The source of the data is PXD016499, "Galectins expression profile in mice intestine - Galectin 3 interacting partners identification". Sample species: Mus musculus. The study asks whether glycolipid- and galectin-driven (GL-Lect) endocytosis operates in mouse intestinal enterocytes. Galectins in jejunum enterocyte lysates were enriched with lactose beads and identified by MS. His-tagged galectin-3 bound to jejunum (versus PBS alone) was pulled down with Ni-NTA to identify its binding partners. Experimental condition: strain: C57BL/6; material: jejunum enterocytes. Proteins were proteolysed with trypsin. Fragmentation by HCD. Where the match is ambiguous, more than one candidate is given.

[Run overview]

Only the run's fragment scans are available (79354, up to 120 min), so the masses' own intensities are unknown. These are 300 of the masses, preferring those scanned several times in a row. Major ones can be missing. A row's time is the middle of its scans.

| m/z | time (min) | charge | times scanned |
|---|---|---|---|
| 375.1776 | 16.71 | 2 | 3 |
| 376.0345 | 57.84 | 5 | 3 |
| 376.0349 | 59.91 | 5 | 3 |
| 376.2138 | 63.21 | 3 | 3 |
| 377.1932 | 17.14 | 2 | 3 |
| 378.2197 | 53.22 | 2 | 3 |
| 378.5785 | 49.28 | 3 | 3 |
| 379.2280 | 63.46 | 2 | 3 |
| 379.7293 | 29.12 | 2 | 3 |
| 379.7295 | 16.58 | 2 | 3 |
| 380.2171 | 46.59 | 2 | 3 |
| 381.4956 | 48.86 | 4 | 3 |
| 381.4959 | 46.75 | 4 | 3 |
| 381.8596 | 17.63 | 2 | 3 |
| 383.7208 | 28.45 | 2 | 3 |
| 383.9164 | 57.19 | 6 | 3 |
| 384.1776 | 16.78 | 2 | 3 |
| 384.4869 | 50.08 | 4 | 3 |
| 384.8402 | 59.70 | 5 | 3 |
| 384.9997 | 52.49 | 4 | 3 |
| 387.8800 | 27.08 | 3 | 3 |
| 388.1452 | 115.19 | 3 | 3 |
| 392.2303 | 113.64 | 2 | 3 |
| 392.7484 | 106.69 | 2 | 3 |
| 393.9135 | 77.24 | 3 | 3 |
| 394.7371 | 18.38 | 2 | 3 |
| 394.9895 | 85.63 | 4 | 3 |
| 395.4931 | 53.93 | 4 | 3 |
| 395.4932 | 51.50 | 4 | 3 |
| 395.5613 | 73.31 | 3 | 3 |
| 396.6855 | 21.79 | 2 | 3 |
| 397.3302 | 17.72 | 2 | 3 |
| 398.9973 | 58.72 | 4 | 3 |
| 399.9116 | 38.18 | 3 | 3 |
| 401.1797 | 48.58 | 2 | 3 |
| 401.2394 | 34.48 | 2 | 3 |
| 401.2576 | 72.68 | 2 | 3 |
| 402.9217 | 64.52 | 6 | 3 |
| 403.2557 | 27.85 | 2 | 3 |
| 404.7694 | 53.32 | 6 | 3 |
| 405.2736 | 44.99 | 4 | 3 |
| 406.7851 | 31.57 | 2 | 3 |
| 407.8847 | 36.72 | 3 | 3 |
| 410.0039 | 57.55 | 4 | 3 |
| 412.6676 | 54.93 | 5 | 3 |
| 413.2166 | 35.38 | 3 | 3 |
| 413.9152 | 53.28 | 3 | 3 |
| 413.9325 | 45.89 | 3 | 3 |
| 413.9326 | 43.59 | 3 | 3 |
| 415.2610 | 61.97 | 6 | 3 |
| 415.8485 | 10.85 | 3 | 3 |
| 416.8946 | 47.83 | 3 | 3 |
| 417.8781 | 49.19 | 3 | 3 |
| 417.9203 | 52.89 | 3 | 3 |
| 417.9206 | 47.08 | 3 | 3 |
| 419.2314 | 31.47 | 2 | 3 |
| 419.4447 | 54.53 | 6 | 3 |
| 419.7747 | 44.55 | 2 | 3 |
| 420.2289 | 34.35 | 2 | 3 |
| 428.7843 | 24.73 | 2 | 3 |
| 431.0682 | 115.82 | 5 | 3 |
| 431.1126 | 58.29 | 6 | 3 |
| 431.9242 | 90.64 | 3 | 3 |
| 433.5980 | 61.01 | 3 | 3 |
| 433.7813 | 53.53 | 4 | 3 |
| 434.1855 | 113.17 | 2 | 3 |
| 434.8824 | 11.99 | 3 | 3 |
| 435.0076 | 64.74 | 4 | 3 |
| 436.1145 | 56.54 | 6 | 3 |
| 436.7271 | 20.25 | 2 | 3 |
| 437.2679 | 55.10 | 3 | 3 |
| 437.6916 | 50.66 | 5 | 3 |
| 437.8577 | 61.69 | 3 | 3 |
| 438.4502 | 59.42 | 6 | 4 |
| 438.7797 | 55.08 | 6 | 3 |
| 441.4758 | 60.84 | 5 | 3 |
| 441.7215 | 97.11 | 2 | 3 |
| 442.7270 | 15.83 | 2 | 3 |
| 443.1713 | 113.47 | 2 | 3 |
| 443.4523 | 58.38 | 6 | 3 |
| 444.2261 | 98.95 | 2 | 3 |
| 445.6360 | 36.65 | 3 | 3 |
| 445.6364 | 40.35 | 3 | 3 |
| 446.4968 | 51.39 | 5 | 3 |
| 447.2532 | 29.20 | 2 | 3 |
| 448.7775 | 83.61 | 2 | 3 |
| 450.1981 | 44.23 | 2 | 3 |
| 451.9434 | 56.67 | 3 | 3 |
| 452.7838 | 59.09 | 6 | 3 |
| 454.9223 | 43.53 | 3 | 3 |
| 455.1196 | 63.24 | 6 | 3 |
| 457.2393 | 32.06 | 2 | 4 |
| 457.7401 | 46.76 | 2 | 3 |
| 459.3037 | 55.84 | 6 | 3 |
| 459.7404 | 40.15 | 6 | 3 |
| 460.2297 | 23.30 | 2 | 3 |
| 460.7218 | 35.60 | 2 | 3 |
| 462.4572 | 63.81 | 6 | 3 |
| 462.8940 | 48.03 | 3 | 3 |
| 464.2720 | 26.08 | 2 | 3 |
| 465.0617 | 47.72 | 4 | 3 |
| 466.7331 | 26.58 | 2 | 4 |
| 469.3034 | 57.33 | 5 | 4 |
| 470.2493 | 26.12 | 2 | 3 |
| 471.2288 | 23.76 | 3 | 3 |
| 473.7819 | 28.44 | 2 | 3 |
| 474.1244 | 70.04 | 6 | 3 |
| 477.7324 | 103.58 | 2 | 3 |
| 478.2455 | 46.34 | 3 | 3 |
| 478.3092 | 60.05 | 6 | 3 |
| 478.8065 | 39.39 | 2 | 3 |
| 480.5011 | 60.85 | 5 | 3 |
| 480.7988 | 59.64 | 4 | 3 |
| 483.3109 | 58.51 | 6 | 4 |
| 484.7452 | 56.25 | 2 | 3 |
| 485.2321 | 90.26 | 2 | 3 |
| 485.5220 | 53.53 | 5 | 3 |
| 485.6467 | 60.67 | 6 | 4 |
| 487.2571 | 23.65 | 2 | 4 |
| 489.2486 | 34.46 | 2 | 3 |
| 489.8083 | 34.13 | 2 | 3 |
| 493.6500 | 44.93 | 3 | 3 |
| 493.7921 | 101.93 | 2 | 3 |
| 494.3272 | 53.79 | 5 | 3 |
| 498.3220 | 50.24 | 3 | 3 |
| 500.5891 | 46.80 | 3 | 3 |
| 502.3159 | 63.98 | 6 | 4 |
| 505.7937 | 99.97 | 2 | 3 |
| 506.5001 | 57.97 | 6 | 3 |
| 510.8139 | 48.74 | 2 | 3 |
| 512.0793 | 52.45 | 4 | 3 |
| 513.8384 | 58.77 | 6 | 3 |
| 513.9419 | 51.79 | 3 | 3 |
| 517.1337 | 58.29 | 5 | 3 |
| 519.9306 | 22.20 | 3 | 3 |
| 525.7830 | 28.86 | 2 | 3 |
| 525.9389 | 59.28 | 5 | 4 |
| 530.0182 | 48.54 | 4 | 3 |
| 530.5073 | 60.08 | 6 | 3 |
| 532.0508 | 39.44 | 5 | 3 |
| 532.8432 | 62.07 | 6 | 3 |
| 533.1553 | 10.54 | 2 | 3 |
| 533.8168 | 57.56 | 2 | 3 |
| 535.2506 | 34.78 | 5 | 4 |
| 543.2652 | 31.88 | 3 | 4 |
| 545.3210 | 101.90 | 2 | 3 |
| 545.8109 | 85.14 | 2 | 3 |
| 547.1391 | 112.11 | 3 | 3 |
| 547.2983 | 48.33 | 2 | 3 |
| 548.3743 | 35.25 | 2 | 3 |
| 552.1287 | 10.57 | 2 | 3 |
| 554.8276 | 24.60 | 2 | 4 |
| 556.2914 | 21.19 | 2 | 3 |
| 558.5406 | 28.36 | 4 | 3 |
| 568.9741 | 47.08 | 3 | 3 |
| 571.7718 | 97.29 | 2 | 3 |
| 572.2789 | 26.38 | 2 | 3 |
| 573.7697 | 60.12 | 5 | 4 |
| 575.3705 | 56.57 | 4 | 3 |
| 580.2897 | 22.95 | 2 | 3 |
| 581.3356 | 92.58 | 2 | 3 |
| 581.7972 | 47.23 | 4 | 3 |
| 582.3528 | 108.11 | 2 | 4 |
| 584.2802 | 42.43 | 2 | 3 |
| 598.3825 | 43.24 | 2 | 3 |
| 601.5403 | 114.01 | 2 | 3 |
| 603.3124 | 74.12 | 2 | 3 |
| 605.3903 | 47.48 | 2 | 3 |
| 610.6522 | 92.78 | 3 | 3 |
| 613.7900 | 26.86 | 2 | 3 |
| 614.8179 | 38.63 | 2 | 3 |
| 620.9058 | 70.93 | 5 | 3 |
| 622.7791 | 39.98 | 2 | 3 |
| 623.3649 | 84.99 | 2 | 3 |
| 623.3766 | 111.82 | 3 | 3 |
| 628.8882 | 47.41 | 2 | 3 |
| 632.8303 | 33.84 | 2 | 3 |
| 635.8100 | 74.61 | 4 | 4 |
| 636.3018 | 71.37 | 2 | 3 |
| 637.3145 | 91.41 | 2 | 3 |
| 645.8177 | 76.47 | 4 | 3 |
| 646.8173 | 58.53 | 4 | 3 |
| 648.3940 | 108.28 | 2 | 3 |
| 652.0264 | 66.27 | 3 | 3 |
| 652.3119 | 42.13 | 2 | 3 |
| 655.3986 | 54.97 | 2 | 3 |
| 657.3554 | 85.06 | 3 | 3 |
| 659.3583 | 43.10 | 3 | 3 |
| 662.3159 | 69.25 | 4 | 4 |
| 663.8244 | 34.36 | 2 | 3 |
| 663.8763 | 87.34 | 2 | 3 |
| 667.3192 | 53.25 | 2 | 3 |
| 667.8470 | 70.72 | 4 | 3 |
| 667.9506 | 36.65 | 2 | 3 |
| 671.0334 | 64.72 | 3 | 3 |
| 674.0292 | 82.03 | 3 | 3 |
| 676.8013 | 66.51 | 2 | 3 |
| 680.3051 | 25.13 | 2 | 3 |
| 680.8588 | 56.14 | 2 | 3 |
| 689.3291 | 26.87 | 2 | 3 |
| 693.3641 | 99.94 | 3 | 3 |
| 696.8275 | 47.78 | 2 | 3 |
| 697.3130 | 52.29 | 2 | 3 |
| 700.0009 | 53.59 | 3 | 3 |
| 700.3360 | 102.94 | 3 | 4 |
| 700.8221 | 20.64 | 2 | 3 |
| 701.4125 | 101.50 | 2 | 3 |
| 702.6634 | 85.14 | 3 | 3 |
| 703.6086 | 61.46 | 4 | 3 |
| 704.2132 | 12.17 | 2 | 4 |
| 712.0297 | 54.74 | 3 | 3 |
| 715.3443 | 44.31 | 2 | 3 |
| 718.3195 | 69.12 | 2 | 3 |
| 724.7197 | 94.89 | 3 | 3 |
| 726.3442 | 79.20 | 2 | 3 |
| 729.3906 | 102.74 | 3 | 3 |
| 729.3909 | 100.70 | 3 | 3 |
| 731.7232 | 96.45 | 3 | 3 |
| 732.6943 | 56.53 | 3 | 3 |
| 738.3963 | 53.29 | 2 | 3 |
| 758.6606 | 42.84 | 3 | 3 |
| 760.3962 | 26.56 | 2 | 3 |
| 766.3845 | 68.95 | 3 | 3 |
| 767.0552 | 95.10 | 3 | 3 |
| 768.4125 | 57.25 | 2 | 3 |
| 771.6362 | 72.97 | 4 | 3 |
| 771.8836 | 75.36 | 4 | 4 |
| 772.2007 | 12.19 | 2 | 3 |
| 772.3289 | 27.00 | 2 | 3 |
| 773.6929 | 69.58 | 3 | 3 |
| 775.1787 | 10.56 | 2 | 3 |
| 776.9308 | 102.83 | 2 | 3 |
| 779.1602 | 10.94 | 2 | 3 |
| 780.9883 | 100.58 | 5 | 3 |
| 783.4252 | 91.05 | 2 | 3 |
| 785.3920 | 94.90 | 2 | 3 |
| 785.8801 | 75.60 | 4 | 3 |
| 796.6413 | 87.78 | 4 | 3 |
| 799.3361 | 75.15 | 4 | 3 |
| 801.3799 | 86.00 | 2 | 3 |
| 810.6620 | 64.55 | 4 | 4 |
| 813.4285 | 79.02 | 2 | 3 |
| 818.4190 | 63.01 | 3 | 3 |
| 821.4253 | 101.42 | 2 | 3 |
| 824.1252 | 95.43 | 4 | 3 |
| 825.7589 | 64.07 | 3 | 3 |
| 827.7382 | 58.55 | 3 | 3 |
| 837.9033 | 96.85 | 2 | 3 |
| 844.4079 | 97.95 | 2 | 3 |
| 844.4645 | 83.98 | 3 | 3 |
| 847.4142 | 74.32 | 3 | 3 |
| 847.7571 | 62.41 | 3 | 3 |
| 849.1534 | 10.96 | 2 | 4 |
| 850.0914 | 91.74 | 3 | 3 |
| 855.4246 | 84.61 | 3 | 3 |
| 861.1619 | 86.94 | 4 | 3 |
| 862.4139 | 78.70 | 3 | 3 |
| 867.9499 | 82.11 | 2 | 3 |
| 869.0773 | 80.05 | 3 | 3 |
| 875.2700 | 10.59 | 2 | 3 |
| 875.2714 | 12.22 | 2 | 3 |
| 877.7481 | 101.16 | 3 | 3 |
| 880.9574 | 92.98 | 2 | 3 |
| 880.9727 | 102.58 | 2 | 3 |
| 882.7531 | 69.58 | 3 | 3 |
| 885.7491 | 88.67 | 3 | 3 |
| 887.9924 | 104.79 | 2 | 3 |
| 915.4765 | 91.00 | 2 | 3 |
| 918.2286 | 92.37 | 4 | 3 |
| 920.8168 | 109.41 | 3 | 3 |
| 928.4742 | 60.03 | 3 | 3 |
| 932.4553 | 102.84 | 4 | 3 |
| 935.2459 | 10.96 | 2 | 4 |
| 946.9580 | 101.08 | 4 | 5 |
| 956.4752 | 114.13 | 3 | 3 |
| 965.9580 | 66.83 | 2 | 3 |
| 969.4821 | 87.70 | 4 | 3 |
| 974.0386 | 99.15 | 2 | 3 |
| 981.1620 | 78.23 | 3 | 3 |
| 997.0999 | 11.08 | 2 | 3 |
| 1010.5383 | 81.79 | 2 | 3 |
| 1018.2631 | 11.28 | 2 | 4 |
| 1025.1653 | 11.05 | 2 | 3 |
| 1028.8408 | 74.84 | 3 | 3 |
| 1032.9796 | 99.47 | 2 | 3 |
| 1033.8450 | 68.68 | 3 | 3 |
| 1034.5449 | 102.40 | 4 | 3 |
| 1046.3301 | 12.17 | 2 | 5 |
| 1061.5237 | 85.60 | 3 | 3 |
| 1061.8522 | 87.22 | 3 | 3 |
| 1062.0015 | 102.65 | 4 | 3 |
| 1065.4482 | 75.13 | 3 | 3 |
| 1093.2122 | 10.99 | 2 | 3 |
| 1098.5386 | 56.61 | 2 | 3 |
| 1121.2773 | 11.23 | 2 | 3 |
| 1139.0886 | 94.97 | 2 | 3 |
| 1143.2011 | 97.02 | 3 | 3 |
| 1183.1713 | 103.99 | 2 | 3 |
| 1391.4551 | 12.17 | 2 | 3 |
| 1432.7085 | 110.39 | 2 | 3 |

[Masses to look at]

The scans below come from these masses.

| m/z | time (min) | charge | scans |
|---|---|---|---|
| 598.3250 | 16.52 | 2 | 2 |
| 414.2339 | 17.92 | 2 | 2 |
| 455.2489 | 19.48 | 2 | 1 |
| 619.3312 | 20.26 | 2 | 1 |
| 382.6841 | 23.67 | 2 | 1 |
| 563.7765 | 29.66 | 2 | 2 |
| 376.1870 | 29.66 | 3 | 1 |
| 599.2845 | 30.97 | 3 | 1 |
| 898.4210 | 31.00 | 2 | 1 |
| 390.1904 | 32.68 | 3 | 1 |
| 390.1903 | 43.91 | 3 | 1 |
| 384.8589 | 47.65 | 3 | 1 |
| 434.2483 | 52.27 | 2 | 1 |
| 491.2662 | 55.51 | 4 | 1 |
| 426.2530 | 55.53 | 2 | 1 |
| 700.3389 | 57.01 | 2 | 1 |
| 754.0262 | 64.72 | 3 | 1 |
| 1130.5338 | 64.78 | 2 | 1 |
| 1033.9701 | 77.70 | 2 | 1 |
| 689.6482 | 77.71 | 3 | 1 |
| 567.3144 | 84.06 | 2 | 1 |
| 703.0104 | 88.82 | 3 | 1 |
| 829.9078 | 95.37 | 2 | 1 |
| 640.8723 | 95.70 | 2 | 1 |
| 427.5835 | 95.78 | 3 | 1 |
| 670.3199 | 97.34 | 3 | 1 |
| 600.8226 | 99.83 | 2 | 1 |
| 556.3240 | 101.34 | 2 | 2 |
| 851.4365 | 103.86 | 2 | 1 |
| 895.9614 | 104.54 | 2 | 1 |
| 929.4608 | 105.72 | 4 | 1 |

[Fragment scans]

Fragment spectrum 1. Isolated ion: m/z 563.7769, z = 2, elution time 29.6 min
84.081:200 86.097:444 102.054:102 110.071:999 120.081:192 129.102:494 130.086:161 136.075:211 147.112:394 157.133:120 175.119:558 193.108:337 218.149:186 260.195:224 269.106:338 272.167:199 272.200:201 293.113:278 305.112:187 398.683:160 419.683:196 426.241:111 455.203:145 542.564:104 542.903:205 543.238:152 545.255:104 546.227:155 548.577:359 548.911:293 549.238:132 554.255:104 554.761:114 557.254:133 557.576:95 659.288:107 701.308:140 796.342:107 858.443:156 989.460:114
Fragment annotation: 147.112 = y1 +K | 218.149 = y2 +A | 426.241 = y4 +HA | 858.443 = y8 | 269.106 = b2 +HM | 701.308 = b6 | 419.683 = b7++ +H | 455.203 = b8++ +A | 129.102 = y1-H2O | 130.086 = y1-NH3 | 84.081 = immonium K-NH3 | 86.097 = immonium L/I | 110.071 = immonium H | 120.081 = immonium F
Best hit: HMGLFDHAAK 99%

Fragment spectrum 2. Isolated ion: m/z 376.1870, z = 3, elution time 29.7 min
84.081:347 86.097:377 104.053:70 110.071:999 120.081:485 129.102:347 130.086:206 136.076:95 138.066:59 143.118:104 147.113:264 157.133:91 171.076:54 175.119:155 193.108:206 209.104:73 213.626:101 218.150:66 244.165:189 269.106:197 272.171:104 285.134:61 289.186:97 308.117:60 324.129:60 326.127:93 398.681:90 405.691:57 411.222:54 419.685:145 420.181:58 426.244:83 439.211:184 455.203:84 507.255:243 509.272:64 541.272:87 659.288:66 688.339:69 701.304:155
Same neutral mass as scan 1, at another charge and at about the same time. Shared peaks include scan 1's b2, b6, b7++, b8++, y1, y2 and y4.
Fragment annotation: 147.113 = y1 +K | 218.150 = y2 +A | 289.186 = y3 +A | 426.244 = y4 +H | 213.626 = y4++ | 541.272 = y5 +D | 688.339 = y6 +F | 269.106 = b2 +HM | 326.127 = b3 +G | 439.211 = b4 +L | 701.304 = b6 +FD | 419.685 = b7++ +H | 455.203 = b8++ +A | 129.102 = y1-H2O | 130.086 = y1-NH3 | 308.117 = b3-H2O | 209.104 = int(HA) | 324.129 = int(DHA) | 84.081 = immonium K-NH3 | 86.097 = immonium L/I | 104.053 = immonium M | 110.071 = immonium H | 120.081 = immonium F
Best hit: HMGLFDHAAK 99%

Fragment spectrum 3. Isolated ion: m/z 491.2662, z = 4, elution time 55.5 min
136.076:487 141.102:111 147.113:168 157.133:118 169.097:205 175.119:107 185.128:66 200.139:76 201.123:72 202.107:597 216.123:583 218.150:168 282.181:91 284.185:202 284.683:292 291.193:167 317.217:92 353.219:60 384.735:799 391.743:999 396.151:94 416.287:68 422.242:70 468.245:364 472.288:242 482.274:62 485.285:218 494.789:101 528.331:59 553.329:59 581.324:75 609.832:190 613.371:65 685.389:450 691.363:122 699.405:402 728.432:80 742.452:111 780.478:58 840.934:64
Fragment annotation: 147.113 = y1 +K | 218.150 = y2 +A | 317.217 = y3 +V | 416.287 = y4 +V | 780.478 = y7 +HQV | 494.789 = y9++ +HA | 609.832 = y11++ +TE | 691.363 = y12++ +Y | 840.934 = y15++ +ADI | 169.097 = b2 +PA | 282.181 = b3 +I | 353.219 = b4 +A | 468.245 = b5 +D | 581.324 = b6 +I | 200.139 = y2-H2O | 201.123 = y2-NH3 | 141.102 = a2 | 136.076 = immonium Y
Best hit: PAIADIYTEHAHQVVVAK 99%

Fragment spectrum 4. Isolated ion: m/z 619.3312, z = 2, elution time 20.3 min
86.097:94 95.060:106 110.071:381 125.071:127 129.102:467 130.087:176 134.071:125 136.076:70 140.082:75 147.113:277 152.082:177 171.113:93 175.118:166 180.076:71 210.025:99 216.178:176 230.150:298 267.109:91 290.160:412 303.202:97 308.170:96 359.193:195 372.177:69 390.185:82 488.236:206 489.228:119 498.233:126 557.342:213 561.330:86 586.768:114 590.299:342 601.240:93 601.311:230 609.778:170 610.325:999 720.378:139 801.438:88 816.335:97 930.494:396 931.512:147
Fragment annotation: 147.113 = y1 +K | 303.202 = y3 +GV | 801.438 = y8 | 930.494 = y9 +E | 180.076 = b1 +[Acetyl]-H | 308.170 = b2 +K | 129.102 = y1-H2O | 130.087 = y1-NH3 | 290.160 = b2-H2O | 152.082 = a1 | 610.325 = p-H2O++ | 110.071 = immonium H
Best hit: [Acetyl]-HKEVEAAQGVK 90%

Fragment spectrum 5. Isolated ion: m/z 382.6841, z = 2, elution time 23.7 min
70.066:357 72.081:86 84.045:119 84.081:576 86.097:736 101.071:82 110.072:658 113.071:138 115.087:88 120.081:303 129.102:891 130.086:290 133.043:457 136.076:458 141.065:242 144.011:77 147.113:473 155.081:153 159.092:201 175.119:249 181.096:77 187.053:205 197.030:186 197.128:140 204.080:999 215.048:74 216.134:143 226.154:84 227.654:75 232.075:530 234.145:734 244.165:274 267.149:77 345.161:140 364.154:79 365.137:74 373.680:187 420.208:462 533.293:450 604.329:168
Fragment annotation: 147.113 = y1 +K | 234.145 = y2 +S | 420.208 = y4 +GE | 533.293 = y5 +L | 267.149 = y5++ | 604.329 = y6 +A | 232.075 = b2 +C[Carbamidomethyl]A | 345.161 = b3 +L | 129.102 = y1-H2O | 130.086 = y1-NH3 | 216.134 = y2-H2O | 133.043 = a1 | 204.080 = a2 | 373.680 = p-H2O++ | 84.045 = immonium E-H2O | 84.081 = immonium K-NH3 | 86.097 = immonium L/I
Best hit: C[Carbamidomethyl]ALGESK 98%

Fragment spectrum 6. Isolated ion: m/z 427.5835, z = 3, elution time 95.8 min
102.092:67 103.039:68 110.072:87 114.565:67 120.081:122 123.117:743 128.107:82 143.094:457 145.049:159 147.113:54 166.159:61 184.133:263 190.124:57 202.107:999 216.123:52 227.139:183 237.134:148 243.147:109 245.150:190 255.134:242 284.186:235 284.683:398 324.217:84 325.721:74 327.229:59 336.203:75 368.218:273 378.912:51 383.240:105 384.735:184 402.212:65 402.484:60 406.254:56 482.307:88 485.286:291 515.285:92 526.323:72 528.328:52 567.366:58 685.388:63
Fragment annotation: 147.113 = y1 +K | 383.240 = y3 +HV | 482.307 = y4 +V | 255.134 = b2 +[Delta:H(2)C(2)]-LD | 368.218 = b3 +L | 515.285 = b4 +F | 227.139 = a2 | 110.072 = immonium H | 120.081 = immonium F
Best hit: [Delta:H(2)C(2)]-LDLFANVVHVK 85%

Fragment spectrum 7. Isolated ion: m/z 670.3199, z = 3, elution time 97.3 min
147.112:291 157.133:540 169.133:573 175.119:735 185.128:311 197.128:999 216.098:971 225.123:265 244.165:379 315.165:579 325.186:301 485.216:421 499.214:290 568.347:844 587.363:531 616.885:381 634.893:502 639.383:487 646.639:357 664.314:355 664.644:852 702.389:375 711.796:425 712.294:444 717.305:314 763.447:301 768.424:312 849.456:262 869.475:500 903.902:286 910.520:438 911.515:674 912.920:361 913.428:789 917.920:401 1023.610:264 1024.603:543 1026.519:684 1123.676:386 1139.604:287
Fragment annotation: 175.119 = y1 +R | 587.363 = y5 | 849.456 = y7 +FD | 912.920 = y14++ | 646.639 = y15+++ +L | 185.128 = b2 +AL | 702.389 = b6 | 917.920 = b15++ | 903.902 = y14-H2O++ | 157.133 = a2 | 664.314 = p-H2O+++ | 664.644 = p-NH3+++
Best hit: ALEQFLQEYFDGNLKR and a calcium ion in place of two protons (+37.947 Da), position not fixed by the fragments 40%

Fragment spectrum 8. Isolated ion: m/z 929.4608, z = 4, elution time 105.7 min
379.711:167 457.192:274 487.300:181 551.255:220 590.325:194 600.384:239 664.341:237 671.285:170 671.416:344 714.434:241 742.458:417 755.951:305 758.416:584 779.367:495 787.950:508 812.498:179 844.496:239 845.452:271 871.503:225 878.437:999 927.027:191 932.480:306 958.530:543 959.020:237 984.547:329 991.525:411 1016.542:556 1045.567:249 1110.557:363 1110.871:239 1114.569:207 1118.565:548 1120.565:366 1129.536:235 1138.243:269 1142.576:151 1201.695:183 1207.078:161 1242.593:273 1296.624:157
Fragment annotation: 487.300 = y4 | 600.384 = y5 +L | 671.416 = y6 +A | 742.458 = y7 +A | 871.503 = y8 +E | 958.530 = y9 +S | 1118.565 = y10 +C[Carbamidomethyl] | 457.192 = b4 | 671.285 = b6 +VD | 1207.078 = b23++ | 1242.593 = b24++ +A
Best hit: [Acetyl]-LADDVDLEQVANETHGHVGADLAALC[Carbamidomethyl]SEAALQAIR 30%

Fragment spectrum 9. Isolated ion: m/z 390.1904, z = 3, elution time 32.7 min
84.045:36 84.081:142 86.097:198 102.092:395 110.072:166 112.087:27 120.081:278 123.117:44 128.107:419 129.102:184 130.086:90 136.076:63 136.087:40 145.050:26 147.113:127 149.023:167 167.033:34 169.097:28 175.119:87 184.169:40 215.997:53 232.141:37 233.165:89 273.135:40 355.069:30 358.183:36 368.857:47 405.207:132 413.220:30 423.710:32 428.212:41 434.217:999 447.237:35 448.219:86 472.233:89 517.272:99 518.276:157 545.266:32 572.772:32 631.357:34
Fragment annotation: no assignments
Best hit: no reliable match

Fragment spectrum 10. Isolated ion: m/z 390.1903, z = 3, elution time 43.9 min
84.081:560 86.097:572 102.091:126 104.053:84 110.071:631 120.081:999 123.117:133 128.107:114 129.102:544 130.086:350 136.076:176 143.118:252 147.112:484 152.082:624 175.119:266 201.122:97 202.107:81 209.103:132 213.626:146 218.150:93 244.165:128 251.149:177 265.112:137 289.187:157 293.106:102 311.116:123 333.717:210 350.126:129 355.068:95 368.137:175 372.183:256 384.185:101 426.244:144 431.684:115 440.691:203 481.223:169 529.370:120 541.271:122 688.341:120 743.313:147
Compared with scan 1, the neutral mass is about 42.01 Da heavier. The peaks in common include that scan's y1, y2 and y4. Moved by the same mass, divided by the ion's charge: scan 1's b2 to 311.116, b6 to 743.313, b7++ to 440.691.
Fragment annotation: 147.112 = y1 +K | 218.150 = y2 +A | 289.187 = y3 +A | 426.244 = y4 +H | 213.626 = y4++ | 541.271 = y5 +D | 688.341 = y6 +F | 311.116 = b2 +[Acetyl]-HM | 368.137 = b3 +G | 481.223 = b4 +L | 743.313 = b6 +FD | 440.691 = b7++ +H | 129.102 = y1-H2O | 130.086 = y1-NH3 | 201.122 = y2-NH3 | 293.106 = b2-H2O | 350.126 = b3-H2O | 431.684 = b7-H2O++ | 152.082 = a1 | 384.185 = p-H2O+++ | 209.103 = int(HA) | 84.081 = immonium K-NH3 | 86.097 = immonium L/I | 104.053 = immonium M | 110.071 = immonium H | 120.081 = immonium F
Best hit: [Acetyl]-HMGLFDHAAK 85%

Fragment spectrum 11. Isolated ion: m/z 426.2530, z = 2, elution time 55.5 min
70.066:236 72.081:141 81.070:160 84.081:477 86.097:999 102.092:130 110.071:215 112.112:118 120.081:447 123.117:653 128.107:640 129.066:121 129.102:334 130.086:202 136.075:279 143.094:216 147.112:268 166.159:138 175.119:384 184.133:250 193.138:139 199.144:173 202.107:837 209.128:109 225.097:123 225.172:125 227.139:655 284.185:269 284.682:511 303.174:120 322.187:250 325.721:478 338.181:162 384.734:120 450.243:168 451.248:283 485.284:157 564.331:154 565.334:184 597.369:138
Fragment annotation: no assignments
Best hit: no reliable match

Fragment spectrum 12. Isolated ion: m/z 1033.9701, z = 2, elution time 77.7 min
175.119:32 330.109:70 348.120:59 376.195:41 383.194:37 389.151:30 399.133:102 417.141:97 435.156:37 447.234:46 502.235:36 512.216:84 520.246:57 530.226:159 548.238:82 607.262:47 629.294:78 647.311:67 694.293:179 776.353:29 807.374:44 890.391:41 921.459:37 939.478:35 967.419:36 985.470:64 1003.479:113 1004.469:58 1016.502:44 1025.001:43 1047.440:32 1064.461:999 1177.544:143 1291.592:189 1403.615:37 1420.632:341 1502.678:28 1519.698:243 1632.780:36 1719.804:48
Fragment annotation: 175.119 = y1 +R | 376.195 = y3 +SN | 447.234 = y4 +A | 607.262 = y5 +C[Carbamidomethyl] | 694.293 = y6 +S | 807.374 = y7 +I | 967.419 = y8 +C[Carbamidomethyl] | 1064.461 = y9 +P | 1177.544 = y10 +L | 1291.592 = y11 +N | 1420.632 = y12 +E | 1519.698 = y13 +V | 1632.780 = y14 +L | 1719.804 = y15 +S | 348.120 = b3 +EAM[Oxidation] | 435.156 = b4 +S | 548.238 = b5 +L | 647.311 = b6 +V | 776.353 = b7 +E | 890.391 = b8 +N | 1003.479 = b9 +L | 1047.440 = y9-NH3 | 1403.615 = y12-NH3 | 1502.678 = y13-NH3 | 330.109 = b3-H2O | 417.141 = b4-H2O | 530.226 = b5-H2O | 629.294 = b6-H2O | 939.478 = b9-CH4SO | 985.470 = b9-H2O | 520.246 = a5
Best hit: EAM[Oxidation]SLVENLPC[Carbamidomethyl]ISC[Carbamidomethyl]ASNR 99%

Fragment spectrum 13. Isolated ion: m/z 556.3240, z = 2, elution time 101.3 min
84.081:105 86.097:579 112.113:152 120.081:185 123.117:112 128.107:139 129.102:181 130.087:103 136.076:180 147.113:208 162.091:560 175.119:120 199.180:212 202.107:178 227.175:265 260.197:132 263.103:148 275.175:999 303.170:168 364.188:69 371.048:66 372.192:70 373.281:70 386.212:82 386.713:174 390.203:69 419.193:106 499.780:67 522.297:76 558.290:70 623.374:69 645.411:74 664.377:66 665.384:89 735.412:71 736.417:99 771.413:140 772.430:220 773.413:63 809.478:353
Fragment annotation: 147.113 = y1 +K | 260.197 = y2 +L | 373.281 = y3 +L | 623.374 = y5 +SY | 809.478 = y7 +SV | 303.170 = b2 +[Delta:H(2)C(2)]-LY | 390.203 = b3 +S | 129.102 = y1-H2O | 130.087 = y1-NH3 | 372.192 = b3-H2O | 558.290 = b5-H2O | 112.113 = a1 | 275.175 = a2 | 199.180 = int(LL-CO) | 227.175 = int(LL) | 364.188 = int(SYL) | 84.081 = immonium K-NH3 | 86.097 = immonium L/I | 136.076 = immonium Y
Best hit: [Delta:H(2)C(2)]-LYSVSYLLK 75%

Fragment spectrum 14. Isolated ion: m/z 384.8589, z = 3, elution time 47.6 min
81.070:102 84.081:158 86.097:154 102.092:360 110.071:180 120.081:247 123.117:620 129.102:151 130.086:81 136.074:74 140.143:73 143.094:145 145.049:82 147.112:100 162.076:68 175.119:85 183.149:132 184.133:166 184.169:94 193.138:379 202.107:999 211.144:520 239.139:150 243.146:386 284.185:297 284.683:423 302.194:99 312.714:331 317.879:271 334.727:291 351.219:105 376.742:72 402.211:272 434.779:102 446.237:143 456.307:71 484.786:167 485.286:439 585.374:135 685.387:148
Fragment annotation: no assignments
Best hit: not identified

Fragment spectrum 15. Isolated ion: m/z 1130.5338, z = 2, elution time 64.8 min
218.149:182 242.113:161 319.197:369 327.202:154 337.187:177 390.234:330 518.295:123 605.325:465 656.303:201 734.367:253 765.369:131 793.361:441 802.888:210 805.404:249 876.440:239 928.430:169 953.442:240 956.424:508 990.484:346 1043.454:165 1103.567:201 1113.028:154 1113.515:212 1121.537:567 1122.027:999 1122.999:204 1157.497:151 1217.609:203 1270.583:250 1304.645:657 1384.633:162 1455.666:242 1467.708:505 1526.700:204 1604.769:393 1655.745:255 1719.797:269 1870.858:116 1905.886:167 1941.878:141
Fragment annotation: 218.149 = y2 +AK | 319.197 = y3 +T | 390.234 = y4 +A | 518.295 = y5 +Q | 605.325 = y6 +S | 734.367 = y7 +E | 805.404 = y8 +A | 876.440 = y9 +A | 990.484 = y10 +N | 1103.567 = y11 +L | 1217.609 = y12 +N | 1304.645 = y13 +S | 1467.708 = y14 +Y | 1604.769 = y15 +H | 802.888 = y15++ | 1719.797 = y16 +D | 1905.886 = y17 +W | 953.442 = y17++ | 242.113 = b3 +GPS | 656.303 = b6 +IWD | 793.361 = b7 +H | 956.424 = b8 +Y | 1043.454 = b9 +S | 1157.497 = b10 +N | 1270.583 = b11 +L | 1384.633 = b12 +N | 1455.666 = b13 +A | 1526.700 = b14 +A | 1655.745 = b15 +E | 1941.878 = b18 +SQA | 337.187 = b4-H2O | 765.369 = a7 | 928.430 = a8 | 1121.537 = p-H2O++ | 1122.027 = p-NH3++
Best hit: GPSIWDHYSNLNAAESQATAK 99%

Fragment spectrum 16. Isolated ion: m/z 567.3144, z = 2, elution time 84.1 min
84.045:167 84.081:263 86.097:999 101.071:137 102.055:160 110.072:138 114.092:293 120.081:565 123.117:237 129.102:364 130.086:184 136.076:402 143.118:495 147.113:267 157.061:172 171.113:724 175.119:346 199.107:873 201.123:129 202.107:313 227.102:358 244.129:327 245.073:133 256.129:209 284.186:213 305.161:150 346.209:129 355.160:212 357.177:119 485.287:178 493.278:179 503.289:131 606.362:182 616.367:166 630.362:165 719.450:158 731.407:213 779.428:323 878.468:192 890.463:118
Fragment annotation: 147.113 = y1 +K | 346.209 = y3 +AQ | 493.278 = y4 +F | 606.362 = y5 +I | 719.450 = y6 +L | 171.113 = b2 +GL | 129.102 = y1-H2O | 130.086 = y1-NH3 | 143.118 = a2 | 503.289 = int(ELIF) | 84.045 = immonium E-H2O | 84.081 = immonium K-NH3 | 86.097 = immonium L/I | 101.071 = immonium Q | 102.055 = immonium E | 120.081 = immonium F
Best hit: GLDELIFAQK 99%

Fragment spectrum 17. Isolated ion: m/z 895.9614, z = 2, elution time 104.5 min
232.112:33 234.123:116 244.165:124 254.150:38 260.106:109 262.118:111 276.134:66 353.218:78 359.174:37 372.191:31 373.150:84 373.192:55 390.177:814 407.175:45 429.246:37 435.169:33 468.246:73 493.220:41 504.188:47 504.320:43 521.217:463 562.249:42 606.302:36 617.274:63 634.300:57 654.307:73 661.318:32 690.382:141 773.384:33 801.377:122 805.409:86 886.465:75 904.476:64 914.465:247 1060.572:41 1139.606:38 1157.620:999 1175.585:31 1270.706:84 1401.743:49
Fragment annotation: 244.165 = y2 +PK | 504.320 = y4 +FL | 690.382 = y6 +GE | 805.409 = y7 +D | 904.476 = y8 +V | 1060.572 = y10 +GV | 1157.620 = y11 +P | 1270.706 = y12 +I | 1401.743 = y13 +M | 262.118 = b2 +NF | 390.177 = b3 +Q | 521.217 = b4 +M | 634.300 = b5 +I | 886.465 = y8-H2O | 1139.606 = y11-H2O | 373.150 = b3-NH3 | 504.188 = b4-NH3 | 617.274 = b5-NH3 | 234.123 = a2 | 493.220 = a4 | 232.112 = int(QM-CO) | 254.150 = int(PGV) | 260.106 = int(QM) | 276.134 = int(FQ) | 353.218 = int(PGVV) | 373.192 = int(QMI) | 407.175 = int(FQM) | 468.246 = int(PGVVD)
Best hit: NFQMIPGVVDGEFLPK 99%

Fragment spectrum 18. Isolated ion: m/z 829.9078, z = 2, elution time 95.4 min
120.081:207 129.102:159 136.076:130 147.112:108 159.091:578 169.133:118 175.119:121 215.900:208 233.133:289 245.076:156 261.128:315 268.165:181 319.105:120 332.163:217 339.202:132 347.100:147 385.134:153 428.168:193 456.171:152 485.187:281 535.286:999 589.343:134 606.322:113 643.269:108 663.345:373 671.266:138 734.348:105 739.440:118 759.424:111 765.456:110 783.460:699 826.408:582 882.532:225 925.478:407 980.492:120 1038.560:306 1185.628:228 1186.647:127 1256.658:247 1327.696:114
Fragment annotation: 147.112 = y1 +K | 535.286 = y5 | 606.322 = y6 +A | 663.345 = y7 +G | 826.408 = y8 +Y | 925.478 = y9 +V | 1038.560 = y10 +L | 1185.628 = y11 +F | 1256.658 = y12 +A | 245.076 = b2 +DE | 129.102 = y1-H2O | 385.134 = b4-H2O | 456.171 = b5-H2O | 120.081 = immonium F | 136.076 = immonium Y
Best hit: DEGTAFLVYGAPGFSK 99%

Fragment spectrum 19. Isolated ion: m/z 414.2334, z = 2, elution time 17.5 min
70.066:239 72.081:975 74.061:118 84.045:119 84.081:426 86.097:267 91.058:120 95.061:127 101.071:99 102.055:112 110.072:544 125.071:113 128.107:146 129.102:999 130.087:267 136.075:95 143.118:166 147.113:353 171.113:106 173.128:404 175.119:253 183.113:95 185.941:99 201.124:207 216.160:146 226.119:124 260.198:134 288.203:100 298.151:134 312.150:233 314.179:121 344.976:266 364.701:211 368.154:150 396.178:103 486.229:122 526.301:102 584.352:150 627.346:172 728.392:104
Fragment annotation: 147.113 = y1 +K | 260.198 = y2 +L | 526.301 = y4 +HE | 627.346 = y5 +T | 314.179 = y5++ | 728.392 = y6 +T | 364.701 = y6++ | 201.124 = b2 +VT | 129.102 = y1-H2O | 130.087 = y1-NH3 | 183.113 = b2-H2O | 173.128 = a2 | 368.154 = int(THE) | 72.081 = immonium V | 74.061 = immonium T | 84.045 = immonium E-H2O | 84.081 = immonium K-NH3 | 86.097 = immonium L/I | 102.055 = immonium E | 110.072 = immonium H
Best hit: VTTHELK 98%

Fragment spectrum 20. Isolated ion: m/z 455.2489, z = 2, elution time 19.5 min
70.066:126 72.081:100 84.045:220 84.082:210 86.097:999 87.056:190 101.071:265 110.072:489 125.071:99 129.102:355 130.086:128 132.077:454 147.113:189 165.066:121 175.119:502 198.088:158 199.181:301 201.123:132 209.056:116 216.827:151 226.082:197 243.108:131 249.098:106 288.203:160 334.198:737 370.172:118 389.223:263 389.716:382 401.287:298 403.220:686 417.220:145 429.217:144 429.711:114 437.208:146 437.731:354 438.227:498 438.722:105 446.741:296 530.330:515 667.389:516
Fragment annotation: 175.119 = y1 +R | 288.203 = y2 +I | 401.287 = y3 +I | 530.330 = y4 +E | 667.389 = y5 +H | 334.198 = y5++ | 243.108 = b2 +NQ | 389.223 = y6-H2O++ | 389.716 = y6-NH3++ | 226.082 = b2-NH3 | 87.056 = a1 | 84.045 = immonium E-H2O | 86.097 = immonium L/I | 101.071 = immonium Q | 110.072 = immonium H
Best hit: NQHEIIR 99%

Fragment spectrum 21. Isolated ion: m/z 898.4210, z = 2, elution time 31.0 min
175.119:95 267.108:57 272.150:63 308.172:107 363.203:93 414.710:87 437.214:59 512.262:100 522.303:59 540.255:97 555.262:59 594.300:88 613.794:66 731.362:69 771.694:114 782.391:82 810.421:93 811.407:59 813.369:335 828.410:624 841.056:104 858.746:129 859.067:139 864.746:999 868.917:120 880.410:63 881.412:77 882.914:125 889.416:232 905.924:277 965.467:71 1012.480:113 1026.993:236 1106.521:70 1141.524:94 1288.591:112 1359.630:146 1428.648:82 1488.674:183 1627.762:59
Fragment annotation: 175.119 = y1 +R | 555.262 = y4 +HQD | 810.421 = y7 +LAA | 1012.480 = y9 +SD | 1141.524 = y10 +E | 1288.591 = y11 +F | 1359.630 = y12 +A | 1488.674 = y13 +E | 813.369 = y14++ +H | 308.172 = b2 +[Acetyl]-KH | 437.214 = b3 +E | 889.416 = p-H2O++
Best hit: [Acetyl]-KHEAFESDLAAHQDR 80%; alternatively K[Acetyl]HEAFESDLAAHQDR 5%

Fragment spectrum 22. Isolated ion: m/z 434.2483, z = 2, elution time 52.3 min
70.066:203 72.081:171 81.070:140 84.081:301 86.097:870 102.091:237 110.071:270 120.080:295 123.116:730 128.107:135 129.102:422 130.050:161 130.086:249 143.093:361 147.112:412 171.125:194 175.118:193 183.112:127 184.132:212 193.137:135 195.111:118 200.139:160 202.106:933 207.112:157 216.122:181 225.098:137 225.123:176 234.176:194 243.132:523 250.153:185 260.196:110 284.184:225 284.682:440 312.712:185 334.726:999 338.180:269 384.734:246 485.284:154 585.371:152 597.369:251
Fragment annotation: no assignments
Best hit: unassigned

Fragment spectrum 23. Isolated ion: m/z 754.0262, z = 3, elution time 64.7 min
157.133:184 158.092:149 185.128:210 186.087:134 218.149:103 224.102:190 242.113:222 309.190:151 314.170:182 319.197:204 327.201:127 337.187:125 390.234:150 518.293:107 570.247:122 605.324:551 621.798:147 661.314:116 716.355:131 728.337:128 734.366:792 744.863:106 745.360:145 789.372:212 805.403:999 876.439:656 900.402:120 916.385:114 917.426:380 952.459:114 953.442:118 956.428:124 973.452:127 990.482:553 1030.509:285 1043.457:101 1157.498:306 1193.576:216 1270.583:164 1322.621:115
The same neutral mass as scan 15, in a different charge state and at about the same time. Recurring here: scan 15's y4, y5, y6, y7, y8, y9, y10 and y17++.
Fragment annotation: 218.149 = y2 +AK | 319.197 = y3 +T | 390.234 = y4 +A | 518.293 = y5 +Q | 605.324 = y6 +S | 734.366 = y7 +E | 805.403 = y8 +A | 876.439 = y9 +A | 990.482 = y10 +N | 953.442 = y17++ | 242.113 = b3 +GPS | 956.428 = b8 | 1043.457 = b9 +S | 1157.498 = b10 +N | 1270.583 = b11 +L | 728.337 = b13++ +NA | 716.355 = y7-H2O | 973.452 = y10-NH3 | 224.102 = b3-H2O | 337.187 = b4-H2O | 570.247 = b10-H2O++ | 158.092 = int(NA-CO) | 186.087 = int(NA)
Best hit: GPSIWDHYSNLNAAESQATAK 99%
Another precursor seems to contribute: ALEYLQQEVEER, charge 2, m/z 753.88; its peaks: 185.128 = b2 | 314.170 = b3 | 661.314 = y5 | 789.372 = y6 | 917.426 = y7 | 1030.509 = y8 | 1193.576 = y9 | 1322.621 = y10

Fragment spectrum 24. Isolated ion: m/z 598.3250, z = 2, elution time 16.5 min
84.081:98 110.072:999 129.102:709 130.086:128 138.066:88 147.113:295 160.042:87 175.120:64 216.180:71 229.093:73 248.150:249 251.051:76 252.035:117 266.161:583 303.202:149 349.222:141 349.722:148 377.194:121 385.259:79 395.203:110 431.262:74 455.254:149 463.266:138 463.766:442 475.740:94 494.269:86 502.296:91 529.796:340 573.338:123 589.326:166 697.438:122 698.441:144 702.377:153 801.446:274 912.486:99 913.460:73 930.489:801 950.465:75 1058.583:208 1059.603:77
Compared with scan 4, this peptide measures about 42.01 Da lighter. Recurring here: scan 4's y1, y3, y8 and y9. Moved by the same mass: that scan's b2 to 266.161.
Fragment annotation: 147.113 = y1 +K | 303.202 = y3 +GV | 431.262 = y4 +Q | 502.296 = y5 +A | 573.338 = y6 +A | 702.377 = y7 +E | 801.446 = y8 +V | 930.489 = y9 +E | 1058.583 = y10 +K | 529.796 = y10++ | 266.161 = b2 +HK | 395.203 = b3 +E | 494.269 = b4 +V | 950.465 = b9 | 475.740 = b9++ | 129.102 = y1-H2O | 130.086 = y1-NH3 | 912.486 = y9-H2O | 913.460 = y9-NH3 | 248.150 = b2-H2O | 377.194 = b3-H2O | 84.081 = immonium K-NH3 | 110.072 = immonium H
Best hit: HKEVEAAQGVK 99%

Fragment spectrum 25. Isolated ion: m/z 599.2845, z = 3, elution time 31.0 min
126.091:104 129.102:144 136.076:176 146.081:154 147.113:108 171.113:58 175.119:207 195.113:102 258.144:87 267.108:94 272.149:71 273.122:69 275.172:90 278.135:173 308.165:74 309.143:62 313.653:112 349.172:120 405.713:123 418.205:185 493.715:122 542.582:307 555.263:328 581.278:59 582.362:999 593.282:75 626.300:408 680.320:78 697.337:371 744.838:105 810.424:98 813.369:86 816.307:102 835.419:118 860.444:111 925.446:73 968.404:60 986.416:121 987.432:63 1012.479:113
Fragment annotation: 175.119 = y1 +R | 418.205 = y3 +QD | 555.263 = y4 +H | 278.135 = y4++ | 626.300 = y5 +A | 313.653 = y5++ | 697.337 = y6 +A | 349.172 = y6++ | 810.424 = y7 +L | 405.713 = y7++ | 925.446 = y8 +D | 1012.479 = y9 +S | 680.320 = y12++ +AFE | 744.838 = y13++ +E | 813.369 = y14++ +H | 542.582 = y14+++ | 171.113 = b1 +[Acetyl]-K | 986.416 = b8 | 493.715 = b8++ | 273.122 = y2-NH3 | 968.404 = b8-H2O | 593.282 = p-H2O+++ | 267.108 = int(HE)
Best hit: [Acetyl]-KHEAFESDLAAHQDR 90%

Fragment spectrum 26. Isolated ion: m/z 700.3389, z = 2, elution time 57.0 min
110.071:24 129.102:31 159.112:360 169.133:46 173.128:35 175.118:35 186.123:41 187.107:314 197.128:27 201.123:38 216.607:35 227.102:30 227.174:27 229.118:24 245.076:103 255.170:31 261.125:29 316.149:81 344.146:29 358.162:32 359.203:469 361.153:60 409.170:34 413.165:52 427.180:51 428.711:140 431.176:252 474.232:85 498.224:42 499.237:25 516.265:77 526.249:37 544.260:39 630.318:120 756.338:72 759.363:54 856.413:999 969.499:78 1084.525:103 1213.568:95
Fragment annotation: 175.118 = y1 +R | 359.203 = y3 +PS | 474.232 = y4 +D | 630.318 = y6 +GV | 759.363 = y7 +E | 856.413 = y8 +P | 428.711 = y8++ | 969.499 = y9 +L | 1084.525 = y10 +D | 1213.568 = y11 +E | 187.107 = b2 +SV | 316.149 = b3 +E | 431.176 = b4 +D | 544.260 = b5 +L | 413.165 = b4-H2O | 526.249 = b5-H2O | 159.112 = a2 | 516.265 = a5 | 201.123 = int(VE-CO) | 227.102 = int(PE) | 229.118 = int(VE) | 245.076 = int(ED) | 344.146 = int(VED) | 358.162 = int(EDL)
Best hit: SVEDLPEGVDPSR 99%

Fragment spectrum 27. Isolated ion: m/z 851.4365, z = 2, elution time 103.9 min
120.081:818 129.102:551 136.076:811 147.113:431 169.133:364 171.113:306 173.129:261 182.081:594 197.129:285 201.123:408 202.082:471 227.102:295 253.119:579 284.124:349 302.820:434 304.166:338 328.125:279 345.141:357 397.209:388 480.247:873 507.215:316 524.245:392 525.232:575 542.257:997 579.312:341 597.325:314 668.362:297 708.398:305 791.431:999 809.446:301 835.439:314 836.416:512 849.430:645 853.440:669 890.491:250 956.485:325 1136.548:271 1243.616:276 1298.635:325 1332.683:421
Fragment annotation: 182.081 = y1 +Y | 253.119 = y2 +A | 849.430 = y8 | 202.082 = b2 +NS | 542.257 = b6 | 853.440 = b9 +PTL | 1136.548 = b12 +PEG | 328.125 = b4-H2O | 524.245 = b6-H2O | 525.232 = b6-NH3 | 835.439 = b9-H2O | 836.416 = b9-NH3 | 1332.683 = b14-H2O | 169.133 = int(PV-CO) | 171.113 = int(GI) | 173.129 = int(TV-CO) | 197.129 = int(PV) | 201.123 = int(TV) | 227.102 = int(PE) | 284.124 = int(PEG) | 397.209 = int(LPEG) | 597.325 = int(PEGITV) | 136.076 = immonium Y
Best hit: NSSGPVPTLPEGITVAY 90%

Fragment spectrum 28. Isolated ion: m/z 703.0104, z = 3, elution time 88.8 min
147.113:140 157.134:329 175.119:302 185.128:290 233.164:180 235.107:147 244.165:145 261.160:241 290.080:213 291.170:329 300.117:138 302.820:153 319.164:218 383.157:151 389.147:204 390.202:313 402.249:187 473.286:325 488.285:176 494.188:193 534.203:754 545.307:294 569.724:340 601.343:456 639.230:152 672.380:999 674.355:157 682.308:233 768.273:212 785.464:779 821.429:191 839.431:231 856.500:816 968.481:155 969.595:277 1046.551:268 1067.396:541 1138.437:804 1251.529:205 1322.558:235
Fragment annotation: 175.119 = y1 +R | 402.249 = y3 +VQ | 473.286 = y4 +A | 601.343 = y5 +Q | 672.380 = y6 +A | 785.464 = y7 +L | 856.500 = y8 +A | 969.595 = y9 +L | 639.230 = b5 | 768.273 = b6 +E | 1067.396 = b10 | 534.203 = b10++ | 1138.437 = b11 +A | 569.724 = b11++ | 1251.529 = b12 +L | 1322.558 = b13 +A | 157.134 = int(AL-CO) | 185.128 = int(AL)
Best hit: C[Pyro-carbamidomethyl]THWAEGGQGALALAQAVQR 70%

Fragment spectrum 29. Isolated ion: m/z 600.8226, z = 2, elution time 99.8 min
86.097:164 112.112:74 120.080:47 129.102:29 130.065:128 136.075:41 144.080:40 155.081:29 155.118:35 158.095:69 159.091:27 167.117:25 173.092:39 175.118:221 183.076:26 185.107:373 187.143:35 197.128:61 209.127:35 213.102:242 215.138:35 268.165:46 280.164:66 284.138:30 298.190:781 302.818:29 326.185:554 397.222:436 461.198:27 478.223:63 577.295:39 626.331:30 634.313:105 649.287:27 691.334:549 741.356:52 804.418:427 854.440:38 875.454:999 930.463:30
Fragment annotation: 175.118 = y1 +R | 478.223 = y4 +TSD | 577.295 = y5 +V | 634.313 = y6 +G | 691.334 = y7 +G | 804.418 = y8 +L | 875.454 = y9 +A | 326.185 = b2 +[Delta:H(2)C(2)]-IW | 397.222 = b3 +A | 461.198 = y4-NH3 | 112.112 = a1 | 298.190 = a2 | 86.097 = immonium L/I | 159.091 = immonium W
Best hit: [Delta:H(2)C(2)]-IWALGGVTSDR 85%

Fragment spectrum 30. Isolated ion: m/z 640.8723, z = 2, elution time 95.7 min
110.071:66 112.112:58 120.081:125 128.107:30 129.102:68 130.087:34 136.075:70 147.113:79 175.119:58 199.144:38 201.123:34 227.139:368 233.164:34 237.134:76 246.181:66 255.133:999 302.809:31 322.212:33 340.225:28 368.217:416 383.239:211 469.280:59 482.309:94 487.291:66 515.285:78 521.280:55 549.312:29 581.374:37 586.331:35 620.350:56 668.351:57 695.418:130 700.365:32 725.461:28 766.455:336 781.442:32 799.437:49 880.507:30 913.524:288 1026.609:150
The same neutral mass as scan 6, in a different charge state and at about the same time. The peaks in common include that scan's b2, b3, b4, y1, y3 and y4.
Fragment annotation: 147.113 = y1 +K | 246.181 = y2 +V | 383.239 = y3 +H | 482.309 = y4 +V | 581.374 = y5 +V | 695.418 = y6 +N | 766.455 = y7 +A | 913.524 = y8 +F | 1026.609 = y9 +L | 255.133 = b2 +[Delta:H(2)C(2)]-LD | 368.217 = b3 +L | 515.285 = b4 +F | 700.365 = b6 +AN | 799.437 = b7 +V | 129.102 = y1-H2O | 130.087 = y1-NH3 | 112.112 = a1 | 227.139 = a2 | 340.225 = a3 | 487.291 = a4 | 199.144 = int(VV) | 237.134 = int(VH) | 110.071 = immonium H | 120.081 = immonium F
Best hit: [Delta:H(2)C(2)]-LDLFANVVHVK 90%

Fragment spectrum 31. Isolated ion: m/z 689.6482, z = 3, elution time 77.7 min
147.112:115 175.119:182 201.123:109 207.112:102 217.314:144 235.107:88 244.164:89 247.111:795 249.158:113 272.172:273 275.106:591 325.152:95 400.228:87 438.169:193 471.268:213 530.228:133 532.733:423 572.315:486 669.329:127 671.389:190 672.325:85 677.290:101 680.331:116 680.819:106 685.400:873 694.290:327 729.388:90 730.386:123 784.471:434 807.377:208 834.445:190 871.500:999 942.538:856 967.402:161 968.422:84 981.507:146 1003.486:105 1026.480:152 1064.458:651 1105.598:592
Same neutral mass as scan 12, at another charge and at about the same time. Recurring here: that scan's b9, y1, y6, y7, y8 and y9.
Fragment annotation: 175.119 = y1 +R | 694.290 = y6 | 807.377 = y7 +I | 967.402 = y8 +C[Carbamidomethyl] | 1064.458 = y9 +P | 532.733 = y9++ | 1003.486 = b9 | 530.228 = b5-H2O
Best hit: EAM[Oxidation]SLVENLPC[Carbamidomethyl]ISC[Carbamidomethyl]ASNR 90%

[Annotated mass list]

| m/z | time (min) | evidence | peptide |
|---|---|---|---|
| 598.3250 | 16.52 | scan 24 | HKEVEAAQGVK |
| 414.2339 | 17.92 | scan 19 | VTTHELK |
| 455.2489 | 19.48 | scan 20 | NQHEIIR |
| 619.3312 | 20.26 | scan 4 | [Acetyl]-HKEVEAAQGVK |
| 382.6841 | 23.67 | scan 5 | C[Carbamidomethyl]ALGESK |
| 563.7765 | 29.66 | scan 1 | HMGLFDHAAK |
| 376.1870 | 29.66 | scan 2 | HMGLFDHAAK |
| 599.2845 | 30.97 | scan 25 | [Acetyl]-KHEAFESDLAAHQDR |
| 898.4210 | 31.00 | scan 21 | [Acetyl]-KHEAFESDLAAHQDR (site uncertain) |
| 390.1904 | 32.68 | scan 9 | unassigned |
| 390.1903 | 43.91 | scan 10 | [Acetyl]-HMGLFDHAAK |
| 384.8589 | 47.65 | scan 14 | unassigned |
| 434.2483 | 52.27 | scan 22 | unassigned |
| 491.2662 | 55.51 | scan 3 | PAIADIYTEHAHQVVVAK |
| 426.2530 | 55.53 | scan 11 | unassigned |
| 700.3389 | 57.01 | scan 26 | SVEDLPEGVDPSR |
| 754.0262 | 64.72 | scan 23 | GPSIWDHYSNLNAAESQATAK |
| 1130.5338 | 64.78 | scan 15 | GPSIWDHYSNLNAAESQATAK |
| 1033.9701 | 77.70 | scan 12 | EAM[Oxidation]SLVENLPC[Carbamidomethyl]ISC[Carbamidomethyl]ASNR |
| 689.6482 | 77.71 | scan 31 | EAM[Oxidation]SLVENLPC[Carbamidomethyl]ISC[Carbamidomethyl]ASNR |
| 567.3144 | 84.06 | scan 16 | GLDELIFAQK |
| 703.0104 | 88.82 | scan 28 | C[Pyro-carbamidomethyl]THWAEGGQGALALAQAVQR (uncertain) |
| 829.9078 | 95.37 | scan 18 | DEGTAFLVYGAPGFSK |
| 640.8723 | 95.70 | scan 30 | [Delta:H(2)C(2)]-LDLFANVVHVK |
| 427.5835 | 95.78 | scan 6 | [Delta:H(2)C(2)]-LDLFANVVHVK |
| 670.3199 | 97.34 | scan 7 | ALEQFLQEYFDGNLKR and a calcium ion in place of two protons (+37.947 Da), position not fixed by the fragments (only a guess) |
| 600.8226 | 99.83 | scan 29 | [Delta:H(2)C(2)]-IWALGGVTSDR |
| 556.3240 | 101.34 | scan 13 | [Delta:H(2)C(2)]-LYSVSYLLK (uncertain) |
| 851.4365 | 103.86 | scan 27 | NSSGPVPTLPEGITVAY |
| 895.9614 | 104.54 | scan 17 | NFQMIPGVVDGEFLPK |
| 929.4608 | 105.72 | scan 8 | [Acetyl]-LADDVDLEQVANETHGHVGADLAALC[Carbamidomethyl]SEAALQAIR (only a guess) |